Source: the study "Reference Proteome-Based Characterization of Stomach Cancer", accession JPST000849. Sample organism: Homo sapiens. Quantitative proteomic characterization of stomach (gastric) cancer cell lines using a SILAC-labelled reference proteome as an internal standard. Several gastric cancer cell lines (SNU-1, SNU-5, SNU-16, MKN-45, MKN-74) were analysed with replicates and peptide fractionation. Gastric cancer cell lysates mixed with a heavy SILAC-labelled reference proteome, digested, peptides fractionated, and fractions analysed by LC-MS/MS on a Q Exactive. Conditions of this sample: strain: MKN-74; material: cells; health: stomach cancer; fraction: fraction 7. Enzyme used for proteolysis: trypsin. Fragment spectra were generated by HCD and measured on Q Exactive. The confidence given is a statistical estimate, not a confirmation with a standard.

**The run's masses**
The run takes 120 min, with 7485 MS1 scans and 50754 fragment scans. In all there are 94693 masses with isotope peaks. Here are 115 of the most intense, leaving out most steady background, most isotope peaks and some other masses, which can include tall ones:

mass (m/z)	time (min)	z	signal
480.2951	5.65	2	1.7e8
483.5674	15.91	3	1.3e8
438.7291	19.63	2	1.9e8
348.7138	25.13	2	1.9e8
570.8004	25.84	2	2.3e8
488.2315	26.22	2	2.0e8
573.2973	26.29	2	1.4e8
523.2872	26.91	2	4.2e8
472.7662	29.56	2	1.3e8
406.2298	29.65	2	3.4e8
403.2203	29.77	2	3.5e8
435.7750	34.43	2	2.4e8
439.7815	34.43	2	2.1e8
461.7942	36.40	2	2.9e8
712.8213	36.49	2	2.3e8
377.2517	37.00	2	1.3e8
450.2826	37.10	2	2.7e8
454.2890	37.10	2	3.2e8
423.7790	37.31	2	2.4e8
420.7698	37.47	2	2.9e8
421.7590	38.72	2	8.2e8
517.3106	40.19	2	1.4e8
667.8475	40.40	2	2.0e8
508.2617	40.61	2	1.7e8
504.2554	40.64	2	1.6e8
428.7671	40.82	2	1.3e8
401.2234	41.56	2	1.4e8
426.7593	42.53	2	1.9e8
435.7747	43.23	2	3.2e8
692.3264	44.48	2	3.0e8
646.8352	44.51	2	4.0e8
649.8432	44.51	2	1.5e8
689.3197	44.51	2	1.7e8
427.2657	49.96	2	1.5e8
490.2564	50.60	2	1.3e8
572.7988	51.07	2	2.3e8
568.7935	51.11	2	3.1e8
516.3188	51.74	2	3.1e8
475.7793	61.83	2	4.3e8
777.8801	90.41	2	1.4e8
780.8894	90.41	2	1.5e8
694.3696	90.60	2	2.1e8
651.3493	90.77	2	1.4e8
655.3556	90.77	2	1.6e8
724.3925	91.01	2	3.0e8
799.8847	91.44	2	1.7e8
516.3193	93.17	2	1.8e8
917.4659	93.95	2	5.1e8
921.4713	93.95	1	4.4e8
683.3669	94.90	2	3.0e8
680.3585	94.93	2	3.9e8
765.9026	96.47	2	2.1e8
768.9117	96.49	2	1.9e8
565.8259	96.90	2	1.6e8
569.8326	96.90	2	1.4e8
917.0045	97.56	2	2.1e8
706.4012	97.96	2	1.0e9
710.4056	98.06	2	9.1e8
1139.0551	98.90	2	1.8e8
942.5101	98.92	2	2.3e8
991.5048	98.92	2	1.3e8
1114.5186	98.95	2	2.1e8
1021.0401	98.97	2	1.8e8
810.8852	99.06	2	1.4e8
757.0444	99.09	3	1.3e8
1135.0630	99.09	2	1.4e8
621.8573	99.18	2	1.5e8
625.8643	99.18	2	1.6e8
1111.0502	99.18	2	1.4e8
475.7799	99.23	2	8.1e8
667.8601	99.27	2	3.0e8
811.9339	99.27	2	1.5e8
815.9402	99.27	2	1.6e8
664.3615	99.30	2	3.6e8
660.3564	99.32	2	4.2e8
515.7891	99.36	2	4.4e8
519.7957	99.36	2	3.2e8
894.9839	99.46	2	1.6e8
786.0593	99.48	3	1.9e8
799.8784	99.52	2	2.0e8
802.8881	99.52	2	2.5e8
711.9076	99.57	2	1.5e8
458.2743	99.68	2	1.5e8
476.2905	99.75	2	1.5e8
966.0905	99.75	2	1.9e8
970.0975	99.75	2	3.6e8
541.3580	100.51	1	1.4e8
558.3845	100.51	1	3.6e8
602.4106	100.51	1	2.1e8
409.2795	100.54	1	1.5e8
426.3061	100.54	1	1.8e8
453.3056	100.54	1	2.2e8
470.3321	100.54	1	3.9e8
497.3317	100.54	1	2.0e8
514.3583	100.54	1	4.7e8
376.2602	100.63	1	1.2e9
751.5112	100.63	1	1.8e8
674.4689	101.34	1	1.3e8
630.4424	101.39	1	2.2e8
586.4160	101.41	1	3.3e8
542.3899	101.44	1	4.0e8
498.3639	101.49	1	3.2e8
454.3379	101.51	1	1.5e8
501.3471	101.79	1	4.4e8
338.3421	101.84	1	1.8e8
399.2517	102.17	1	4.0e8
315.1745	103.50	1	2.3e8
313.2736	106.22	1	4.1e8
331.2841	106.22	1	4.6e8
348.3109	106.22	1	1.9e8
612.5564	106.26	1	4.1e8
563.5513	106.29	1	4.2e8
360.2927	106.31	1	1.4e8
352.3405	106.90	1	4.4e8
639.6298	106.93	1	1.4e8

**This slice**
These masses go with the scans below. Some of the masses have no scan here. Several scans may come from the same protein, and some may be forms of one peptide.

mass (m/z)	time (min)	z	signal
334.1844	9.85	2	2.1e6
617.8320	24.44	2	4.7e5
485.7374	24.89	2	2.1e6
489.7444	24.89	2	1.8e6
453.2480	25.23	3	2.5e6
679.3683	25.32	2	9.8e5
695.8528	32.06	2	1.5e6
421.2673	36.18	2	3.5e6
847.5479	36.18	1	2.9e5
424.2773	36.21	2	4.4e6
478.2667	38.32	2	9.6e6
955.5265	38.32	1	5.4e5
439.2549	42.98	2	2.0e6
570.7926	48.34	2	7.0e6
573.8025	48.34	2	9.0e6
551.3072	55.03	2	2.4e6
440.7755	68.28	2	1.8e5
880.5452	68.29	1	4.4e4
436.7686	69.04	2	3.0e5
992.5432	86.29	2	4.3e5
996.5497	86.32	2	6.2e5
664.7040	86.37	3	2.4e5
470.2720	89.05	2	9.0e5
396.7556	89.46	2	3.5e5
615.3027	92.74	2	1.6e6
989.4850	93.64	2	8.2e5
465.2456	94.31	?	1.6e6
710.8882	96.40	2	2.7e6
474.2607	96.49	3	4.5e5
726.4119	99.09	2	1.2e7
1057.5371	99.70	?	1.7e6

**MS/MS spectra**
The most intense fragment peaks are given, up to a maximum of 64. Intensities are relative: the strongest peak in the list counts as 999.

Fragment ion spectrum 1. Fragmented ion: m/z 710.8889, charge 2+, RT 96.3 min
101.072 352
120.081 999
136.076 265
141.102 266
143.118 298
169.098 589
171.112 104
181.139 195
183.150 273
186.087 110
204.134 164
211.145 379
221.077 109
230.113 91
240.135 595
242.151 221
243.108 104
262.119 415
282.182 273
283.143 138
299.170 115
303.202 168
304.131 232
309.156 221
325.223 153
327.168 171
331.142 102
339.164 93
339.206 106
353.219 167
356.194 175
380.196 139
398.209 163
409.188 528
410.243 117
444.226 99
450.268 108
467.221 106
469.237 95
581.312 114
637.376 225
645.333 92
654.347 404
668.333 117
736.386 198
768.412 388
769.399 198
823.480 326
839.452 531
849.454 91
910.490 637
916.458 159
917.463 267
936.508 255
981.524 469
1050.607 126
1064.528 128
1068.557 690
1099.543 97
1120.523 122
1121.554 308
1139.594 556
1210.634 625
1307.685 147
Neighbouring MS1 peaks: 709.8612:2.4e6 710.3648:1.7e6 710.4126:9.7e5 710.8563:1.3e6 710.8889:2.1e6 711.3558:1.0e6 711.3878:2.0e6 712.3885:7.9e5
Interpretation: IPAASAAAMNLASAR(+6)
Match confidence: 99%
Peaks accounted for: 181.139 is y1, 183.150 is a2, 211.145 is b2, 230.113 is internal AAS, 240.135 is internal PAA, 282.182 is b3, 299.170 is internal NLA, 325.223 is a4, 327.168 is internal PAAS, 339.206 is y3, 353.219 is b4, 410.243 is y4, 637.376 is y6, 654.347 is y14^2, 768.412 is y7, 839.452 is y8, 910.490 is y9, 981.524 is y10, 1068.557 is y11, 1139.594 is y12, 1210.634 is y13, 1307.685 is y14

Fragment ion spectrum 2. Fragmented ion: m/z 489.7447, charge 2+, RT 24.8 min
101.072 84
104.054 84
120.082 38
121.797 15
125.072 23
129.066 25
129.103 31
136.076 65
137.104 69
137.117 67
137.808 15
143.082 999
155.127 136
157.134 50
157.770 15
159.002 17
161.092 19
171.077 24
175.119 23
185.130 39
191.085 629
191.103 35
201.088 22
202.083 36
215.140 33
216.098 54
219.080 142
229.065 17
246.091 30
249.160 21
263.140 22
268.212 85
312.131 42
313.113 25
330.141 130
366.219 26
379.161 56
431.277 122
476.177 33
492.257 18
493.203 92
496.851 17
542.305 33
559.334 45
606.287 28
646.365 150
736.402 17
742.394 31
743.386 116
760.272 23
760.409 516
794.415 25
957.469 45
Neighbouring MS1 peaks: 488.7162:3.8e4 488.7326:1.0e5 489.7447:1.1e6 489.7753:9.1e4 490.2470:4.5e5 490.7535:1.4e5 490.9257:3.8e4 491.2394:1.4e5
Interpretation: SMNSQYLK(+8)
Match confidence: 99%
Peaks accounted for: 101.072 is imm(Q), 104.054 is imm(M), 136.076 is imm(Y), 137.117 is y1-H2O, 155.127 is y1, 191.085 is a2, 202.083 is internal NS, 216.098 is internal SQ, 219.080 is b2, 246.091 is internal MN, 268.212 is y2, 312.131 is internal NSQ-H2O, 330.141 is internal NSQ, 379.161 is internal SQY, 431.277 is y3, 493.203 is internal NSQY, 542.305 is y4-NH3, 559.334 is y4, 646.365 is y5, 742.394 is y6-H2O, 743.386 is y6-NH3, 760.409 is y6

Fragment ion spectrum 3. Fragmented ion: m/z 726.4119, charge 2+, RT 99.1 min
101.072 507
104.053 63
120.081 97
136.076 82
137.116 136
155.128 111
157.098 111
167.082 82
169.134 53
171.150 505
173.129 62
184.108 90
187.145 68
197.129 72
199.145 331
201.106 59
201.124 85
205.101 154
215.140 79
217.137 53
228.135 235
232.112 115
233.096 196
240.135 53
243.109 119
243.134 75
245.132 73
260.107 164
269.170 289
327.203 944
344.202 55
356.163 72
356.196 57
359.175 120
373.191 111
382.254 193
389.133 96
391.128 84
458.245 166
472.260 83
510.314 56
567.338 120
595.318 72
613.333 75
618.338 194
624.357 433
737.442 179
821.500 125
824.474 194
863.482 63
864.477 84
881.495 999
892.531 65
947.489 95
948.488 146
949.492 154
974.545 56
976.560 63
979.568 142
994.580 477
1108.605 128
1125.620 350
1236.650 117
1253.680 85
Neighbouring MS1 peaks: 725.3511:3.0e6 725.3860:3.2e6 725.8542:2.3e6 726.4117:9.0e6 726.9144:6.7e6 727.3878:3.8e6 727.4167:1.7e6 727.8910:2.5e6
Interpretation: VVQMLGSLGGQINK(+8)
Match confidence: 99%
Peaks accounted for: 101.072 is imm(Q), 104.053 is imm(M), 137.116 is y1-H2O, 155.128 is y1, 171.150 is a2, 173.129 is internal SL-CO, 199.145 is b2, 201.124 is internal SL, 217.137 is internal ML-CO, 228.135 is internal VQ, 232.112 is internal QM-CO, 243.109 is internal GGQ, 245.132 is internal ML, 260.107 is internal QM, 269.170 is y2, 327.203 is b3, 356.196 is internal QIN, 359.175 is internal VQM, 373.191 is internal QML, 382.254 is y3, 458.245 is b4, 472.260 is internal VQML, 510.314 is y4, 567.338 is y5, 618.338 is y12-H2O^2, 624.357 is y6, 737.442 is y7, 824.474 is y8, 863.482 is y9-H2O, 864.477 is y9-NH3, 881.495 is y9, 976.560 is y10-H2O, 994.580 is y10, 1125.620 is y11, 1236.650 is y12-NH3, 1253.680 is y12

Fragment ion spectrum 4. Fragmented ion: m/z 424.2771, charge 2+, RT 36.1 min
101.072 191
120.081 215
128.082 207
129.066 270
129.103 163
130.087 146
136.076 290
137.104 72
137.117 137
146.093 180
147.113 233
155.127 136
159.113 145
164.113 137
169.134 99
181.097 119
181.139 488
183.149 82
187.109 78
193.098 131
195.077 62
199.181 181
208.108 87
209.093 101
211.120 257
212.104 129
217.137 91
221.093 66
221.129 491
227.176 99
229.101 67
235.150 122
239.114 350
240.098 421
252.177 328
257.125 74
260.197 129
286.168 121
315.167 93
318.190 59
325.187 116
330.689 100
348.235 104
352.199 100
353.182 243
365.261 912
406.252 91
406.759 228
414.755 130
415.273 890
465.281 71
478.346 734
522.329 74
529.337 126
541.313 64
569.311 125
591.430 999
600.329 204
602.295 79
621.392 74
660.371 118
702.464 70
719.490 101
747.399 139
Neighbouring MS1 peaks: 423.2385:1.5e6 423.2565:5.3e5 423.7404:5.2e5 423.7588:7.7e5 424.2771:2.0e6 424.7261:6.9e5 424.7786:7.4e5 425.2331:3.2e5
Interpretation: QQLILAR(+6)
Match confidence: 99%
Peaks accounted for: 101.072 is a1, 164.113 is y1-NH3, 181.139 is y1, 199.181 is internal LI-CO, 227.176 is internal LI, 235.150 is y2-NH3, 239.114 is b2-H2O, 240.098 is b2-NH3, 252.177 is y2, 257.125 is b2, 348.235 is y3-NH3, 352.199 is b3-H2O, 353.182 is b3-NH3, 365.261 is y3, 415.273 is p-H2O^2, 465.281 is b4-H2O, 478.346 is y4, 591.430 is y5, 702.464 is y6-NH3, 719.490 is y6

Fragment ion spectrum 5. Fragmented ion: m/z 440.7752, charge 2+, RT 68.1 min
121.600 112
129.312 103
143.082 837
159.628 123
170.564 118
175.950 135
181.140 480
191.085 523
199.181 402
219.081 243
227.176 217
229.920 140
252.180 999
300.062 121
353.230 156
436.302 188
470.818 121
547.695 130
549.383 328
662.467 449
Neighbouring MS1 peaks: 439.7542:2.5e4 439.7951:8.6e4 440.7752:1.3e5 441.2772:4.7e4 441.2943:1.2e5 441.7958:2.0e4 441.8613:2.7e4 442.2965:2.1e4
Interpretation: SMLLLAPK(+8)
Match confidence: 99%
Peaks accounted for: 191.085 is a2, 199.181 is internal LL-CO, 219.081 is b2, 227.176 is internal LL, 252.180 is y2, 436.302 is y4, 549.383 is y5, 662.467 is y6

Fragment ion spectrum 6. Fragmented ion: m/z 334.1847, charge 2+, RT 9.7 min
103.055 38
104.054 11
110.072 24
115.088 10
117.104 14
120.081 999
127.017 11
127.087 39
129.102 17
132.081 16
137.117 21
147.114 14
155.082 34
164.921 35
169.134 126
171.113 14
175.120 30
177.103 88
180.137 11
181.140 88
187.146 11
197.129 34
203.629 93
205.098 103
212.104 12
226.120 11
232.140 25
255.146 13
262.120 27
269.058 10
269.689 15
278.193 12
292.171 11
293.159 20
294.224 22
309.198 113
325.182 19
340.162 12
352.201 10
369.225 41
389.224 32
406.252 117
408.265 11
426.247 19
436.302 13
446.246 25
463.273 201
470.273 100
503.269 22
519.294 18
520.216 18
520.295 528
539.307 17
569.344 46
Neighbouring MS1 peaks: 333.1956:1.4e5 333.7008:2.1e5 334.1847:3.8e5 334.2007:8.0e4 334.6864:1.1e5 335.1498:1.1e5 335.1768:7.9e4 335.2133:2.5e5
Interpretation: FGGPGAR(+6)
Match confidence: 98%
Peaks accounted for: 120.081 is imm(F), 127.087 is internal GP-CO, 155.082 is internal GP, 177.103 is a2, 181.140 is y1, 203.629 is y4^2, 205.098 is b2, 212.104 is internal GGP, 226.120 is internal PGA, 232.140 is y5^2, 262.120 is b3, 292.171 is y3-NH3, 309.198 is y3, 325.182 is p-H2O^2, 389.224 is y4-NH3, 406.252 is y4, 446.246 is y5-NH3, 463.273 is y5, 503.269 is y6-NH3, 520.295 is y6

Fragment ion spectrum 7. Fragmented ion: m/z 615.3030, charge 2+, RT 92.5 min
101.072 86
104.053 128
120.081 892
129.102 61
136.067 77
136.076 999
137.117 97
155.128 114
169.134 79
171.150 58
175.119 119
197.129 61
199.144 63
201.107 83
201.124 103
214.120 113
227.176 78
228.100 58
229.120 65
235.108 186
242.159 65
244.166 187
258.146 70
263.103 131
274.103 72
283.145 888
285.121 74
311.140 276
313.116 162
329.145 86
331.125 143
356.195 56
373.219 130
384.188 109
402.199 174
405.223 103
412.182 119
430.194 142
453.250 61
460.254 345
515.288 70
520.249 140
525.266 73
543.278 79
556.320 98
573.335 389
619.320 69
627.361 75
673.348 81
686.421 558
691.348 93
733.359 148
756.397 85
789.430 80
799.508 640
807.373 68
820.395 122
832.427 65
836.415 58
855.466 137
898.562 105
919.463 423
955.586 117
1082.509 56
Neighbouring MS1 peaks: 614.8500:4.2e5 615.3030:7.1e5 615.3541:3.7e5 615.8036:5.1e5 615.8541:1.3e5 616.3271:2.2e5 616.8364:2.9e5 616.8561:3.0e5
Interpretation: FYSVNVDYSK(+8)
Match confidence: 99%
Peaks accounted for: 120.081 is imm(F), 136.076 is imm(Y), 137.117 is y1-H2O, 155.128 is y1, 214.120 is internal VN, 242.159 is y2, 283.145 is a2, 311.140 is b2, 329.145 is internal NVD, 405.223 is y3, 520.249 is y4, 619.320 is y5, 733.359 is y6, 807.373 is b7-H2O, 832.427 is y7, 919.463 is y8

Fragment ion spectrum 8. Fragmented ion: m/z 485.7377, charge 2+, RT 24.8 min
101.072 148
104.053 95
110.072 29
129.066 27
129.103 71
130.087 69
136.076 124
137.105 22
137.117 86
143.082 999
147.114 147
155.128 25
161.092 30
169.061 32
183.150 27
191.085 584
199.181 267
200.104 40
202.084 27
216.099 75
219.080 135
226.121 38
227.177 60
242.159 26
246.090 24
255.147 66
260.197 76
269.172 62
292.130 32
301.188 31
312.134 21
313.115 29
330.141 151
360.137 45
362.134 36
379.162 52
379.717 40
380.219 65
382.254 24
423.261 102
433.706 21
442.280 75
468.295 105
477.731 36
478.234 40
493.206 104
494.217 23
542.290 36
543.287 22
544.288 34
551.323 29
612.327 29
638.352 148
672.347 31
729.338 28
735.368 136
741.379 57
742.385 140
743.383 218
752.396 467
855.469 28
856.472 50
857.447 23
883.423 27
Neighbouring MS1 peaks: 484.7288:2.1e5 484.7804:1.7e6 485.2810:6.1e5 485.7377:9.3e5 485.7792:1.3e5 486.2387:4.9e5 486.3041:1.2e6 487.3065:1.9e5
Against scan 2, this peptide measures about 8.01 Da lighter. The peaks in common include that scan's b2. Shifted by that mass: scan 2's y1 to 147.114, y2 to 260.197, y3 to 423.261, y4 to 551.323, y5 to 638.352.
Interpretation: SMNSQYLK
Match confidence: 99%
Peaks accounted for: 101.072 is imm(Q), 104.053 is imm(M), 129.103 is y1-H2O, 130.087 is y1-NH3, 136.076 is imm(Y), 147.114 is y1, 191.085 is a2, 219.080 is b2, 260.197 is y2, 330.141 is internal NSQ, 379.162 is internal SQY, 423.261 is y3, 433.706 is y7-NH3^2, 493.206 is internal NSQY, 551.323 is y4, 638.352 is y5, 735.368 is y6-NH3, 752.396 is y6

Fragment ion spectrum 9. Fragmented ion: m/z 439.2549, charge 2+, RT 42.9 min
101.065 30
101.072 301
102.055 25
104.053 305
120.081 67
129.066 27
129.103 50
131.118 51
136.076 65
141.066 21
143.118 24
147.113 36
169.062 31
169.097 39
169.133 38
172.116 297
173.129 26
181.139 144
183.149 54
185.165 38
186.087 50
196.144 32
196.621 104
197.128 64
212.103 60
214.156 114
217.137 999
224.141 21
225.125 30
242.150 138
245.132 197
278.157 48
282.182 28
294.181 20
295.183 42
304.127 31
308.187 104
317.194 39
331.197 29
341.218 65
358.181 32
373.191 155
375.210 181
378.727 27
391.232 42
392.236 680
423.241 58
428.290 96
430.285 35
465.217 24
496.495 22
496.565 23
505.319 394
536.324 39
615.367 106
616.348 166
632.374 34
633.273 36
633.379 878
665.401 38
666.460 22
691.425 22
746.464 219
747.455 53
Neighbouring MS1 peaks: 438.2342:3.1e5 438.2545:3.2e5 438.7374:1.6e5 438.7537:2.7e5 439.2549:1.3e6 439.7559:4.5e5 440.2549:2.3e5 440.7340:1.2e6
Interpretation: MLQIPNR(+6)
Match confidence: 99%
Peaks accounted for: 101.072 is imm(Q), 104.053 is imm(M), 181.139 is y1, 212.103 is internal PN, 214.156 is internal LQ-CO, 217.137 is a2, 242.150 is internal LQ, 245.132 is b2, 278.157 is y2-NH3, 295.183 is y2, 317.194 is y5^2, 373.191 is b3, 375.210 is y3-NH3, 392.236 is y3, 505.319 is y4, 616.348 is y5-NH3, 633.379 is y5, 746.464 is y6

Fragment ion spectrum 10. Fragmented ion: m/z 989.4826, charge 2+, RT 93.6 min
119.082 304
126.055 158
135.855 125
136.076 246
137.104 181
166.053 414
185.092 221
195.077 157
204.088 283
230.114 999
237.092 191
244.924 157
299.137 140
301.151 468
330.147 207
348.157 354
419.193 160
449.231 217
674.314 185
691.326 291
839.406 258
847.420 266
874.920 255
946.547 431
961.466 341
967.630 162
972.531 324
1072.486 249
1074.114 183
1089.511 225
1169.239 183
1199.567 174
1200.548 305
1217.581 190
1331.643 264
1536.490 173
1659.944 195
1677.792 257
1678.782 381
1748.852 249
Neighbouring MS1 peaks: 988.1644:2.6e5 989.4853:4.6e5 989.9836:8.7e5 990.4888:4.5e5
Interpretation: TQAPSYLQQNGVQNYMK(+8)
Match confidence: 99%
Peaks accounted for: 136.076 is imm(Y), 185.092 is internal PS, 230.114 is b2, 301.151 is b3, 330.147 is internal PSY-H2O, 348.157 is internal PSY, 419.193 is internal APSY, 449.231 is y3, 674.314 is y5-NH3, 691.326 is y5, 839.406 is y14^2, 847.420 is y7, 874.920 is y15^2, 961.466 is y8, 1072.486 is y9-NH3, 1089.511 is y9, 1200.548 is y10-NH3, 1217.581 is y10, 1677.792 is y14, 1678.782 is y14 M+1, 1748.852 is y15

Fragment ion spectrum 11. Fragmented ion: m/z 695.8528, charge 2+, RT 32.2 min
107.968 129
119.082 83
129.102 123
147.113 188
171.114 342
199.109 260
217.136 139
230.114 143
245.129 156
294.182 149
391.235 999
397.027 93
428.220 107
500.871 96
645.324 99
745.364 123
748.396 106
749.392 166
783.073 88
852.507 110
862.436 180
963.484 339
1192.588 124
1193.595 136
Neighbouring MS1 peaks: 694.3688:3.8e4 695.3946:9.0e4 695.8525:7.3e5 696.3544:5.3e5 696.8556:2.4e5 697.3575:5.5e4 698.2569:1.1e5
Interpretation: TPTQTNGSNVPFK
Match confidence: 99%
Peaks accounted for: 129.102 is y1-H2O, 147.113 is y1, 171.114 is a2, 199.109 is b2, 230.114 is internal TQ, 245.129 is internal PF, 294.182 is y2, 391.235 is y3, 428.220 is b4, 645.324 is y12^2, 748.396 is y7, 862.436 is y8, 963.484 is y9, 1192.588 is y11, 1193.595 is y11 M+1

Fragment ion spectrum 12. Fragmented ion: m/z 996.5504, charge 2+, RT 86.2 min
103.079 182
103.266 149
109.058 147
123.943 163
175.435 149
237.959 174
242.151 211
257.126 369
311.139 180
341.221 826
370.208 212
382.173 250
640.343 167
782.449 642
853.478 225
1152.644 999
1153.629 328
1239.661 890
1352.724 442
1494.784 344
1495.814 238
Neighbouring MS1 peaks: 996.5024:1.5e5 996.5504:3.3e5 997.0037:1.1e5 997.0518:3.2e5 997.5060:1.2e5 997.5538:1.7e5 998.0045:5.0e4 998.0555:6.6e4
Interpretation: LQQQAALSPTTAPAVSSVSK(+8)
Match confidence: 90%
Peaks accounted for: 242.151 is b2, 257.126 is internal QQ, 370.208 is b3, 640.343 is b6, 782.449 is y8, 853.478 is y9, 1152.644 is y12, 1239.661 is y13

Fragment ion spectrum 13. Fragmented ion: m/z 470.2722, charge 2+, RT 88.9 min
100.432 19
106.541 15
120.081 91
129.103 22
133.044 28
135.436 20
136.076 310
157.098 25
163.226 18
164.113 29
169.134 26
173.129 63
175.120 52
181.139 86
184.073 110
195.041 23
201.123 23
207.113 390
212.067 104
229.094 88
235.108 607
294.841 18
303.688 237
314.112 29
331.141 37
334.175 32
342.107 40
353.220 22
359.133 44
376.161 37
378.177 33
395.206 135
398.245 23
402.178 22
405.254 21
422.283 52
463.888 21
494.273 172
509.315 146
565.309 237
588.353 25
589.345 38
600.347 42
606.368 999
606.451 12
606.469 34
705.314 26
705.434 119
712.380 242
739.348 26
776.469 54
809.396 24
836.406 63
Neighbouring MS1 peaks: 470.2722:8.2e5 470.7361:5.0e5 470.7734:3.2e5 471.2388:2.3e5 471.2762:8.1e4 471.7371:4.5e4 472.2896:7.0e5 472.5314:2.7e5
Interpretation: YAVPSAGLR(+6)
Match confidence: 99%
Peaks accounted for: 136.076 is imm(Y), 164.113 is y1-NH3, 181.139 is y1, 207.113 is a2, 235.108 is b2, 303.688 is y6^2, 334.175 is b3, 353.220 is y7^2, 405.254 is y4-NH3, 422.283 is y4, 509.315 is y5, 588.353 is y6-H2O, 589.345 is y6-NH3, 606.368 is y6, 705.434 is y7, 776.469 is y8

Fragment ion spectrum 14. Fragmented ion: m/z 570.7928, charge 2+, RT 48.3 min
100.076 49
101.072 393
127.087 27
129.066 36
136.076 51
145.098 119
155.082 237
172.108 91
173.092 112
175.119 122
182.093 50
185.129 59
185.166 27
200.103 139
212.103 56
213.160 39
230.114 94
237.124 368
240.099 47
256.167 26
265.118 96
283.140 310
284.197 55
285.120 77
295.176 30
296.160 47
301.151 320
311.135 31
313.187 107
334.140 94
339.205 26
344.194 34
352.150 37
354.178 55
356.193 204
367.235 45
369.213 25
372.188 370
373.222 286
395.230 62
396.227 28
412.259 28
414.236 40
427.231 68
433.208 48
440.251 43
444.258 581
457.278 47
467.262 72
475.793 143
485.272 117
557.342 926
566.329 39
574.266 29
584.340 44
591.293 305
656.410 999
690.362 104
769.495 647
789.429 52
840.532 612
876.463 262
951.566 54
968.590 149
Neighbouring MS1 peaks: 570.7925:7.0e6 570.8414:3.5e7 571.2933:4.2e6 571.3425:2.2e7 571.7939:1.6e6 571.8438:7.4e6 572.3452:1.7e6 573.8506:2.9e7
Interpretation: TYSVVPMTSR
Match confidence: 98%
Peaks accounted for: 136.076 is imm(Y), 175.119 is y1, 237.124 is a2, 265.118 is b2, 334.140 is b3-H2O, 352.150 is b3, 433.208 is b4-H2O, 574.266 is y5-NH3, 591.293 is y5, 690.362 is y6, 789.429 is y7, 876.463 is y8
Probable second peptide in the scan: ATQALVLAPTR (2+), giving 173.092 is b2, 301.151 is b3, 372.188 is b4, 373.222 is y3, 444.258 is y4, 485.272 is b5, 557.342 is y5, 584.340 is b6, 656.410 is y6, 769.495 is y7, 840.532 is y8, 968.590 is y9

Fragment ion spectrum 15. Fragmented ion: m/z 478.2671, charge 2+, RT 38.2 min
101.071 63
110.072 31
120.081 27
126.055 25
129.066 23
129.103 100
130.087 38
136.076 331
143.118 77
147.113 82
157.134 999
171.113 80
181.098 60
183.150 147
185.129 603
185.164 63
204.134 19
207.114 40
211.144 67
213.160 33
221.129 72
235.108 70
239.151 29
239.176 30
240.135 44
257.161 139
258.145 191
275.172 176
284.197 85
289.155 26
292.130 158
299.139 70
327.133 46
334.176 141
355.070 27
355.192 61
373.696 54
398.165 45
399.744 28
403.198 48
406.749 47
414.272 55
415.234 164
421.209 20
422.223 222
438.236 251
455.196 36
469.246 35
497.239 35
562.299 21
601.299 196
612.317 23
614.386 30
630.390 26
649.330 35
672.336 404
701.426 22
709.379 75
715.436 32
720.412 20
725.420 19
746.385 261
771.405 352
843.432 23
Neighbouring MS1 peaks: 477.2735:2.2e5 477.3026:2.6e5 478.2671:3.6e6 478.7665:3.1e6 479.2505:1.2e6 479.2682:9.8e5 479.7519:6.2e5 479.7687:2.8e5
Interpretation: ALVAYYQK
Match confidence: 99%
Peaks accounted for: 101.071 is imm(Q), 129.103 is y1-H2O, 130.087 is y1-NH3, 136.076 is imm(Y), 143.118 is internal VA-CO, 147.113 is y1, 157.134 is a2, 171.113 is internal VA, 185.129 is b2, 185.164 is internal LV-CO, 207.114 is internal AY-CO, 213.160 is internal LV, 235.108 is internal AY, 257.161 is y2-H2O, 258.145 is y2-NH3, 275.172 is y2, 284.197 is b3, 292.130 is internal YQ, 299.139 is internal YY-CO, 327.133 is internal YY, 334.176 is internal VAY, 421.209 is y3-NH3, 438.236 is y3, 455.196 is internal YYQ, 497.239 is internal VAYY, 601.299 is y4, 672.336 is y5, 771.405 is y6

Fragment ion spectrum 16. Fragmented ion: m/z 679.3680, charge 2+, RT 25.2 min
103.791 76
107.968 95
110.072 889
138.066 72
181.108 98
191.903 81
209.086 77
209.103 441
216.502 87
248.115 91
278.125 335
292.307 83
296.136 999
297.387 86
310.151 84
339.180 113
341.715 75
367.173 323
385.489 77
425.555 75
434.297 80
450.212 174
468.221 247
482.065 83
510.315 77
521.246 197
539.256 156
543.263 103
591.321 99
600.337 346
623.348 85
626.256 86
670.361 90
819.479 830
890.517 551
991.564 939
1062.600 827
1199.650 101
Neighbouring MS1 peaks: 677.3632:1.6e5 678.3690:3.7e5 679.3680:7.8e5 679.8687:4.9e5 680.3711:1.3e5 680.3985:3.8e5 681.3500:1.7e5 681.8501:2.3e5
Interpretation: SAHATAPVNIAGSR(+6)
Match confidence: 90%
Peaks accounted for: 110.072 is imm(H), 181.108 is internal AH-CO, 209.103 is internal AH, 278.125 is b3-H2O, 296.136 is b3, 310.151 is internal HAT, 339.180 is a4, 367.173 is b4, 450.212 is b5-H2O, 468.221 is b5, 521.246 is b6-H2O, 539.256 is b6, 591.321 is y12-H2O^2, 600.337 is y12^2, 670.361 is p-H2O^2, 819.479 is y8, 890.517 is y9, 991.564 is y10, 1062.600 is y11, 1199.650 is y12

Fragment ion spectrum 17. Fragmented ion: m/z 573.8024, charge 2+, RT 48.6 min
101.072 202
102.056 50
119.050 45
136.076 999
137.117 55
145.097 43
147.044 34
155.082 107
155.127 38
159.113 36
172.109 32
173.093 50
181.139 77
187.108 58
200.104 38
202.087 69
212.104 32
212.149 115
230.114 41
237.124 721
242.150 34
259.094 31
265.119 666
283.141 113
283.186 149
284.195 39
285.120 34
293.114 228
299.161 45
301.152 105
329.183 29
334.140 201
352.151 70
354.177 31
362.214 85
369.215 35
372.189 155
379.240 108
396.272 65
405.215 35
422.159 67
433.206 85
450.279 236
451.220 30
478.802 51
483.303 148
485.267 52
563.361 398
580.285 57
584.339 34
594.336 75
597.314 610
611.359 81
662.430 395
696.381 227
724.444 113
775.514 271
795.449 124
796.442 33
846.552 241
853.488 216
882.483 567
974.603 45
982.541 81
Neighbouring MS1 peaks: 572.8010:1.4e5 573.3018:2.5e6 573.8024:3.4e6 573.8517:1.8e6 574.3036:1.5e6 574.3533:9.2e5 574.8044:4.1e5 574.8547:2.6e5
Compared with scan 14, the neutral mass is about 6.02 Da heavier. Shared peaks include scan 14's b2 and b3. Moved by the same mass: scan 14's y1 to 181.139, y5 to 597.314, y6 to 696.381, y7 to 795.449, y8 to 882.483.
Interpretation: TYSVVPMTSR(+6)
Match confidence: 99%
Peaks accounted for: 136.076 is imm(Y), 159.113 is internal SV-CO, 181.139 is y1, 187.108 is internal SV, 237.124 is a2, 265.119 is b2, 299.161 is y5^2, 334.140 is b3-H2O, 352.151 is b3, 369.215 is y3, 433.206 is b4-H2O, 451.220 is b4, 580.285 is y5-NH3, 597.314 is y5, 696.381 is y6, 795.449 is y7, 882.483 is y8

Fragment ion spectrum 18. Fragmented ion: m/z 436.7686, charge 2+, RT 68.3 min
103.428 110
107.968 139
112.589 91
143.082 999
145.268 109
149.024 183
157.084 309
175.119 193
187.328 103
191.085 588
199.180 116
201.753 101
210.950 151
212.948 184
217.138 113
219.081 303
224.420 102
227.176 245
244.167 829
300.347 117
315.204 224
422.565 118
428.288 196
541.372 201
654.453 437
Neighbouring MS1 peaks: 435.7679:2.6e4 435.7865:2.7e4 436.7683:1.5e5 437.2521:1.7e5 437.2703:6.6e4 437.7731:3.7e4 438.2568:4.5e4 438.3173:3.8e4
Relative to scan 5, the neutral mass is about 8.01 Da lighter. The peaks in common include scan 5's b2. Shifted by that mass: scan 5's y2 to 244.167, y4 to 428.288, y5 to 541.372, y6 to 654.453.
Interpretation: SMLLLAPK
Match confidence: 99%
Peaks accounted for: 191.085 is a2, 199.180 is internal LL-CO, 219.081 is b2, 227.176 is internal LL, 244.167 is y2, 315.204 is y3, 428.288 is y4, 541.372 is y5, 654.453 is y6

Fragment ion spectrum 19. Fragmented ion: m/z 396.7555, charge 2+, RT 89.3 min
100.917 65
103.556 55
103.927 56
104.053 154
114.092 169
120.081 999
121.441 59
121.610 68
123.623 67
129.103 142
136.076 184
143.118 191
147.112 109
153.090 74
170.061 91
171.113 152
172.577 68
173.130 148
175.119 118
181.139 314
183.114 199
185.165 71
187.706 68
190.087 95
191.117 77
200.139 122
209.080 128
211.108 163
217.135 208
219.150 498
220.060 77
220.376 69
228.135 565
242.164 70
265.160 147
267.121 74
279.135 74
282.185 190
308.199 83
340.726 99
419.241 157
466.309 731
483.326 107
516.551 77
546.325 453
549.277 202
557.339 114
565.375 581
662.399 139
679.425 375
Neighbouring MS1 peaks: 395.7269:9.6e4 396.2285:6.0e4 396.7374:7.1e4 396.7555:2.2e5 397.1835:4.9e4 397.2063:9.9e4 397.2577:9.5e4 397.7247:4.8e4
Interpretation: LNVALTR(+6)
Match confidence: 95%
Peaks accounted for: 181.139 is y1, 200.139 is a2, 211.108 is b2-NH3, 228.135 is b2, 265.160 is y2-NH3, 282.185 is y2, 466.309 is y4, 565.375 is y5, 662.399 is y6-NH3, 679.425 is y6

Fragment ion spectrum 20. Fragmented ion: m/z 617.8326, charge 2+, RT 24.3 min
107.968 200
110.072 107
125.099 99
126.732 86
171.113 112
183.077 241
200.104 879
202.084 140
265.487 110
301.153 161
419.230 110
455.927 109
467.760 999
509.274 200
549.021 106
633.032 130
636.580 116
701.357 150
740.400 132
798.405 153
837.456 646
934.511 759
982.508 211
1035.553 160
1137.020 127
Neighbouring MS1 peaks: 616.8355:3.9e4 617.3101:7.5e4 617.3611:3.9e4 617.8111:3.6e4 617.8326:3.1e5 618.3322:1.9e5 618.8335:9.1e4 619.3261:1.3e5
Interpretation: AQTPPGPSLSGSK(+8)
Match confidence: 80%
Other possibilities: something unlisted (20%)
Peaks accounted for: 183.077 is b2-NH3, 200.104 is b2, 301.153 is b3, 419.230 is y9^2, 467.760 is y10^2, 509.274 is y11-H2O^2, 740.400 is y8, 837.456 is y9, 934.511 is y10, 1035.553 is y11

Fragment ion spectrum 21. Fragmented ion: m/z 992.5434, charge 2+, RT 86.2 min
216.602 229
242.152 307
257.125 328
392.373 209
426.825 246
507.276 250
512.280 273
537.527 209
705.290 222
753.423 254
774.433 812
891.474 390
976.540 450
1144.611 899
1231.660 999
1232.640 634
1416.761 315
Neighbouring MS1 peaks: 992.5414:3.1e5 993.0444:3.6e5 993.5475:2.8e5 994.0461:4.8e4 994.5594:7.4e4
Against scan 12, the neutral mass is about 8.01 Da lighter. Recurring here: that scan's b2. Shifted by that mass: scan 12's y8 to 774.433, y12 to 1144.611, y13 to 1231.660.
Interpretation: LQQQAALSPTTAPAVSSVSK
Match confidence: 90%
Peaks accounted for: 242.152 is b2, 257.125 is internal QQ, 507.276 is y5, 753.423 is b7, 774.433 is y8, 1144.611 is y12, 1231.660 is y13

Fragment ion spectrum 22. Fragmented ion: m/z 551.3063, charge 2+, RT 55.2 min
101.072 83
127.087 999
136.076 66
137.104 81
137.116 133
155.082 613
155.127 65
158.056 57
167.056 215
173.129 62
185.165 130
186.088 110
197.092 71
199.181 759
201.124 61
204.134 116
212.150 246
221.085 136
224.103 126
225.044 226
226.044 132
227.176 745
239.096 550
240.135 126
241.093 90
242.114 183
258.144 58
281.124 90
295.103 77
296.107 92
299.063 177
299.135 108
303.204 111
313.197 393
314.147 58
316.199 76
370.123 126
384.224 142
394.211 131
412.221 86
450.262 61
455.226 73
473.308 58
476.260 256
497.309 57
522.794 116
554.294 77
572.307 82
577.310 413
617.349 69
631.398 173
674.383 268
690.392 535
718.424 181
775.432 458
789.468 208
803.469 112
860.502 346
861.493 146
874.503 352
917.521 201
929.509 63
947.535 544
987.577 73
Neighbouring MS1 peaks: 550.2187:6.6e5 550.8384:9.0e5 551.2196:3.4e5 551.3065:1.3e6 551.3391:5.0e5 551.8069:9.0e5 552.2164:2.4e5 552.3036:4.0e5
Interpretation: GPSGLLTYTGK(+8)
Match confidence: 99%
Peaks accounted for: 127.087 is a2, 136.076 is imm(Y), 137.116 is y1-H2O, 155.082 is b2, 155.127 is y1, 199.181 is internal LL-CO, 212.150 is y2, 224.103 is b3-H2O, 227.176 is internal LL, 240.135 is internal SGL-H2O, 242.114 is b3, 258.144 is internal SGL, 281.124 is b4-H2O, 299.135 is b4, 313.197 is y3, 384.224 is a5, 394.211 is b5-H2O, 412.221 is b5, 476.260 is y4, 522.794 is y10^2, 577.310 is y5, 690.392 is y6, 803.469 is y7, 860.502 is y8, 947.535 is y9

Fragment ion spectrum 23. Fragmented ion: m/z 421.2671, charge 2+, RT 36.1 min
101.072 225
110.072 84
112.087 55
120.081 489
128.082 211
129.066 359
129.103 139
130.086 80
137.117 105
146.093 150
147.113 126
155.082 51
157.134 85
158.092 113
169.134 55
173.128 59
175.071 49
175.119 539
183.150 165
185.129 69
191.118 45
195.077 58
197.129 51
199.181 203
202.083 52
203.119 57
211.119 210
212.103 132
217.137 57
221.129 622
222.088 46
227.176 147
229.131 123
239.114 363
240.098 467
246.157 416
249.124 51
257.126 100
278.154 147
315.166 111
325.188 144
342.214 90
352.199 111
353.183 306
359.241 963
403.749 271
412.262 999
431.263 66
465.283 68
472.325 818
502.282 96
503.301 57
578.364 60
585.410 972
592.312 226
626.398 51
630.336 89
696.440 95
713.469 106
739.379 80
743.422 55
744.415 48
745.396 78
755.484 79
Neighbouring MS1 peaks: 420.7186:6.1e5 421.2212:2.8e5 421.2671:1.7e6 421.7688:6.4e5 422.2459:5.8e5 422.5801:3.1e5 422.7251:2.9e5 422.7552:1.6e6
Relative to scan 4, the neutral mass is about 6.02 Da lighter. Shared peaks include scan 4's b2. Moved by the same mass: that scan's y1 to 175.119, y2 to 246.157, y3 to 359.241, y4 to 472.325, y5 to 585.410.
Interpretation: QQLILAR
Match confidence: 99%
Peaks accounted for: 101.072 is a1, 112.087 is imm(R-NH3), 157.134 is internal LA-CO, 158.092 is y1-NH3, 175.119 is y1, 185.129 is internal LA, 199.181 is internal LI-CO, 227.176 is internal LI, 229.131 is a2, 239.114 is b2-H2O, 240.098 is b2-NH3, 246.157 is y2, 257.126 is b2, 342.214 is a3, 352.199 is b3-H2O, 353.183 is b3-NH3, 359.241 is y3, 412.262 is p-H2O^2, 465.283 is b4-H2O, 472.325 is y4, 578.364 is b5-H2O, 585.410 is y5, 696.440 is y6-NH3, 713.469 is y6

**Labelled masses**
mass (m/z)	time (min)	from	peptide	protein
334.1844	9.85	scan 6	FGGPGAR(+6)	RPS16
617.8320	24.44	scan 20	AQTPPGPSLSGSK(+8) (uncertain)	SRRM2, if the peptide is right
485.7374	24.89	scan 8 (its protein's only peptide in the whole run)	SMNSQYLK	CTSA (rests on one peptide)
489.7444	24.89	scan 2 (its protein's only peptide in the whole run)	SMNSQYLK(+8)	CTSA (rests on one peptide)
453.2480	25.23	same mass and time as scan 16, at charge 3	SAHATAPVNIAGSR(+6)	SRRM2
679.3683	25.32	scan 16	SAHATAPVNIAGSR(+6)	SRRM2
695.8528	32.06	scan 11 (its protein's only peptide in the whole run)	TPTQTNGSNVPFK	GTF2I (rests on one peptide)
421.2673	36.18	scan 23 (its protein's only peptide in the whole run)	QQLILAR	PSMD8 (rests on one peptide)
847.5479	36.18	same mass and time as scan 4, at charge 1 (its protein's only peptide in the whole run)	QQLILAR(+6)	PSMD8 (rests on one peptide)
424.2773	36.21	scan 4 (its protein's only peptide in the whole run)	QQLILAR(+6)	PSMD8 (rests on one peptide)
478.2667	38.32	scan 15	ALVAYYQK	RPS16
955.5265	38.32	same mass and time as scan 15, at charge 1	ALVAYYQK	RPS16
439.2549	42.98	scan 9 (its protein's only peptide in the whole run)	MLQIPNR(+6)	MRPL17 (rests on one peptide)
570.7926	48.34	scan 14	TYSVVPMTSR	PRKDC
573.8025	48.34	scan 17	TYSVVPMTSR(+6)	PRKDC
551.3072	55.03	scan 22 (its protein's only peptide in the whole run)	GPSGLLTYTGK(+8)	CYB5R1 (rests on one peptide)
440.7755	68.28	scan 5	SMLLLAPK(+8)	SCYL1
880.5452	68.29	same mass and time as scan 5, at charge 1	SMLLLAPK(+8)	SCYL1
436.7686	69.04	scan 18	SMLLLAPK	SCYL1
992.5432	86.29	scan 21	LQQQAALSPTTAPAVSSVSK	GATAD2B
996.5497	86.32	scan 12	LQQQAALSPTTAPAVSSVSK(+8)	GATAD2B
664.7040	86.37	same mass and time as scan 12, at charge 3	LQQQAALSPTTAPAVSSVSK(+8)	GATAD2B
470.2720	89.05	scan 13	YAVPSAGLR(+6)	PRKDC
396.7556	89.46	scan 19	LNVALTR(+6)	UPF1 (or a close relative)
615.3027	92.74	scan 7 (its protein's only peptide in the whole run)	FYSVNVDYSK(+8)	NDUFA4 (rests on one peptide)
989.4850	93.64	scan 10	TQAPSYLQQNGVQNYMK(+8)	CUL5
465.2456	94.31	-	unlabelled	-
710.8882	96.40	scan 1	IPAASAAAMNLASAR(+6)	SRRM2
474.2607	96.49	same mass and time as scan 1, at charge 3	IPAASAAAMNLASAR(+6)	SRRM2
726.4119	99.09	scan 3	VVQMLGSLGGQINK(+8)	PRKDC
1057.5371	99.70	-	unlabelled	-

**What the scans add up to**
- Scans 1 and 16: 2 peptides of Serine/arginine repetitive matrix protein 2 (SRRM2, Q9UQ35). These scans cover residues 2232-2246 and 2343-2356 of its 2752 residues. Scan 20 may belong here too.
- Scans 3, 13, 14 and 17: 3 peptides of DNA-dependent protein kinase catalytic subunit (PRKDC, P78527). These scans cover residues 265-273, 855-868 and 3790-3799 of its 4128 residues.
- Scans 6 and 15: 2 peptides of Small ribosomal subunit protein uS9 (RPS16, P62249). These scans cover residues 91-98 and 132-138 of its 146 residues.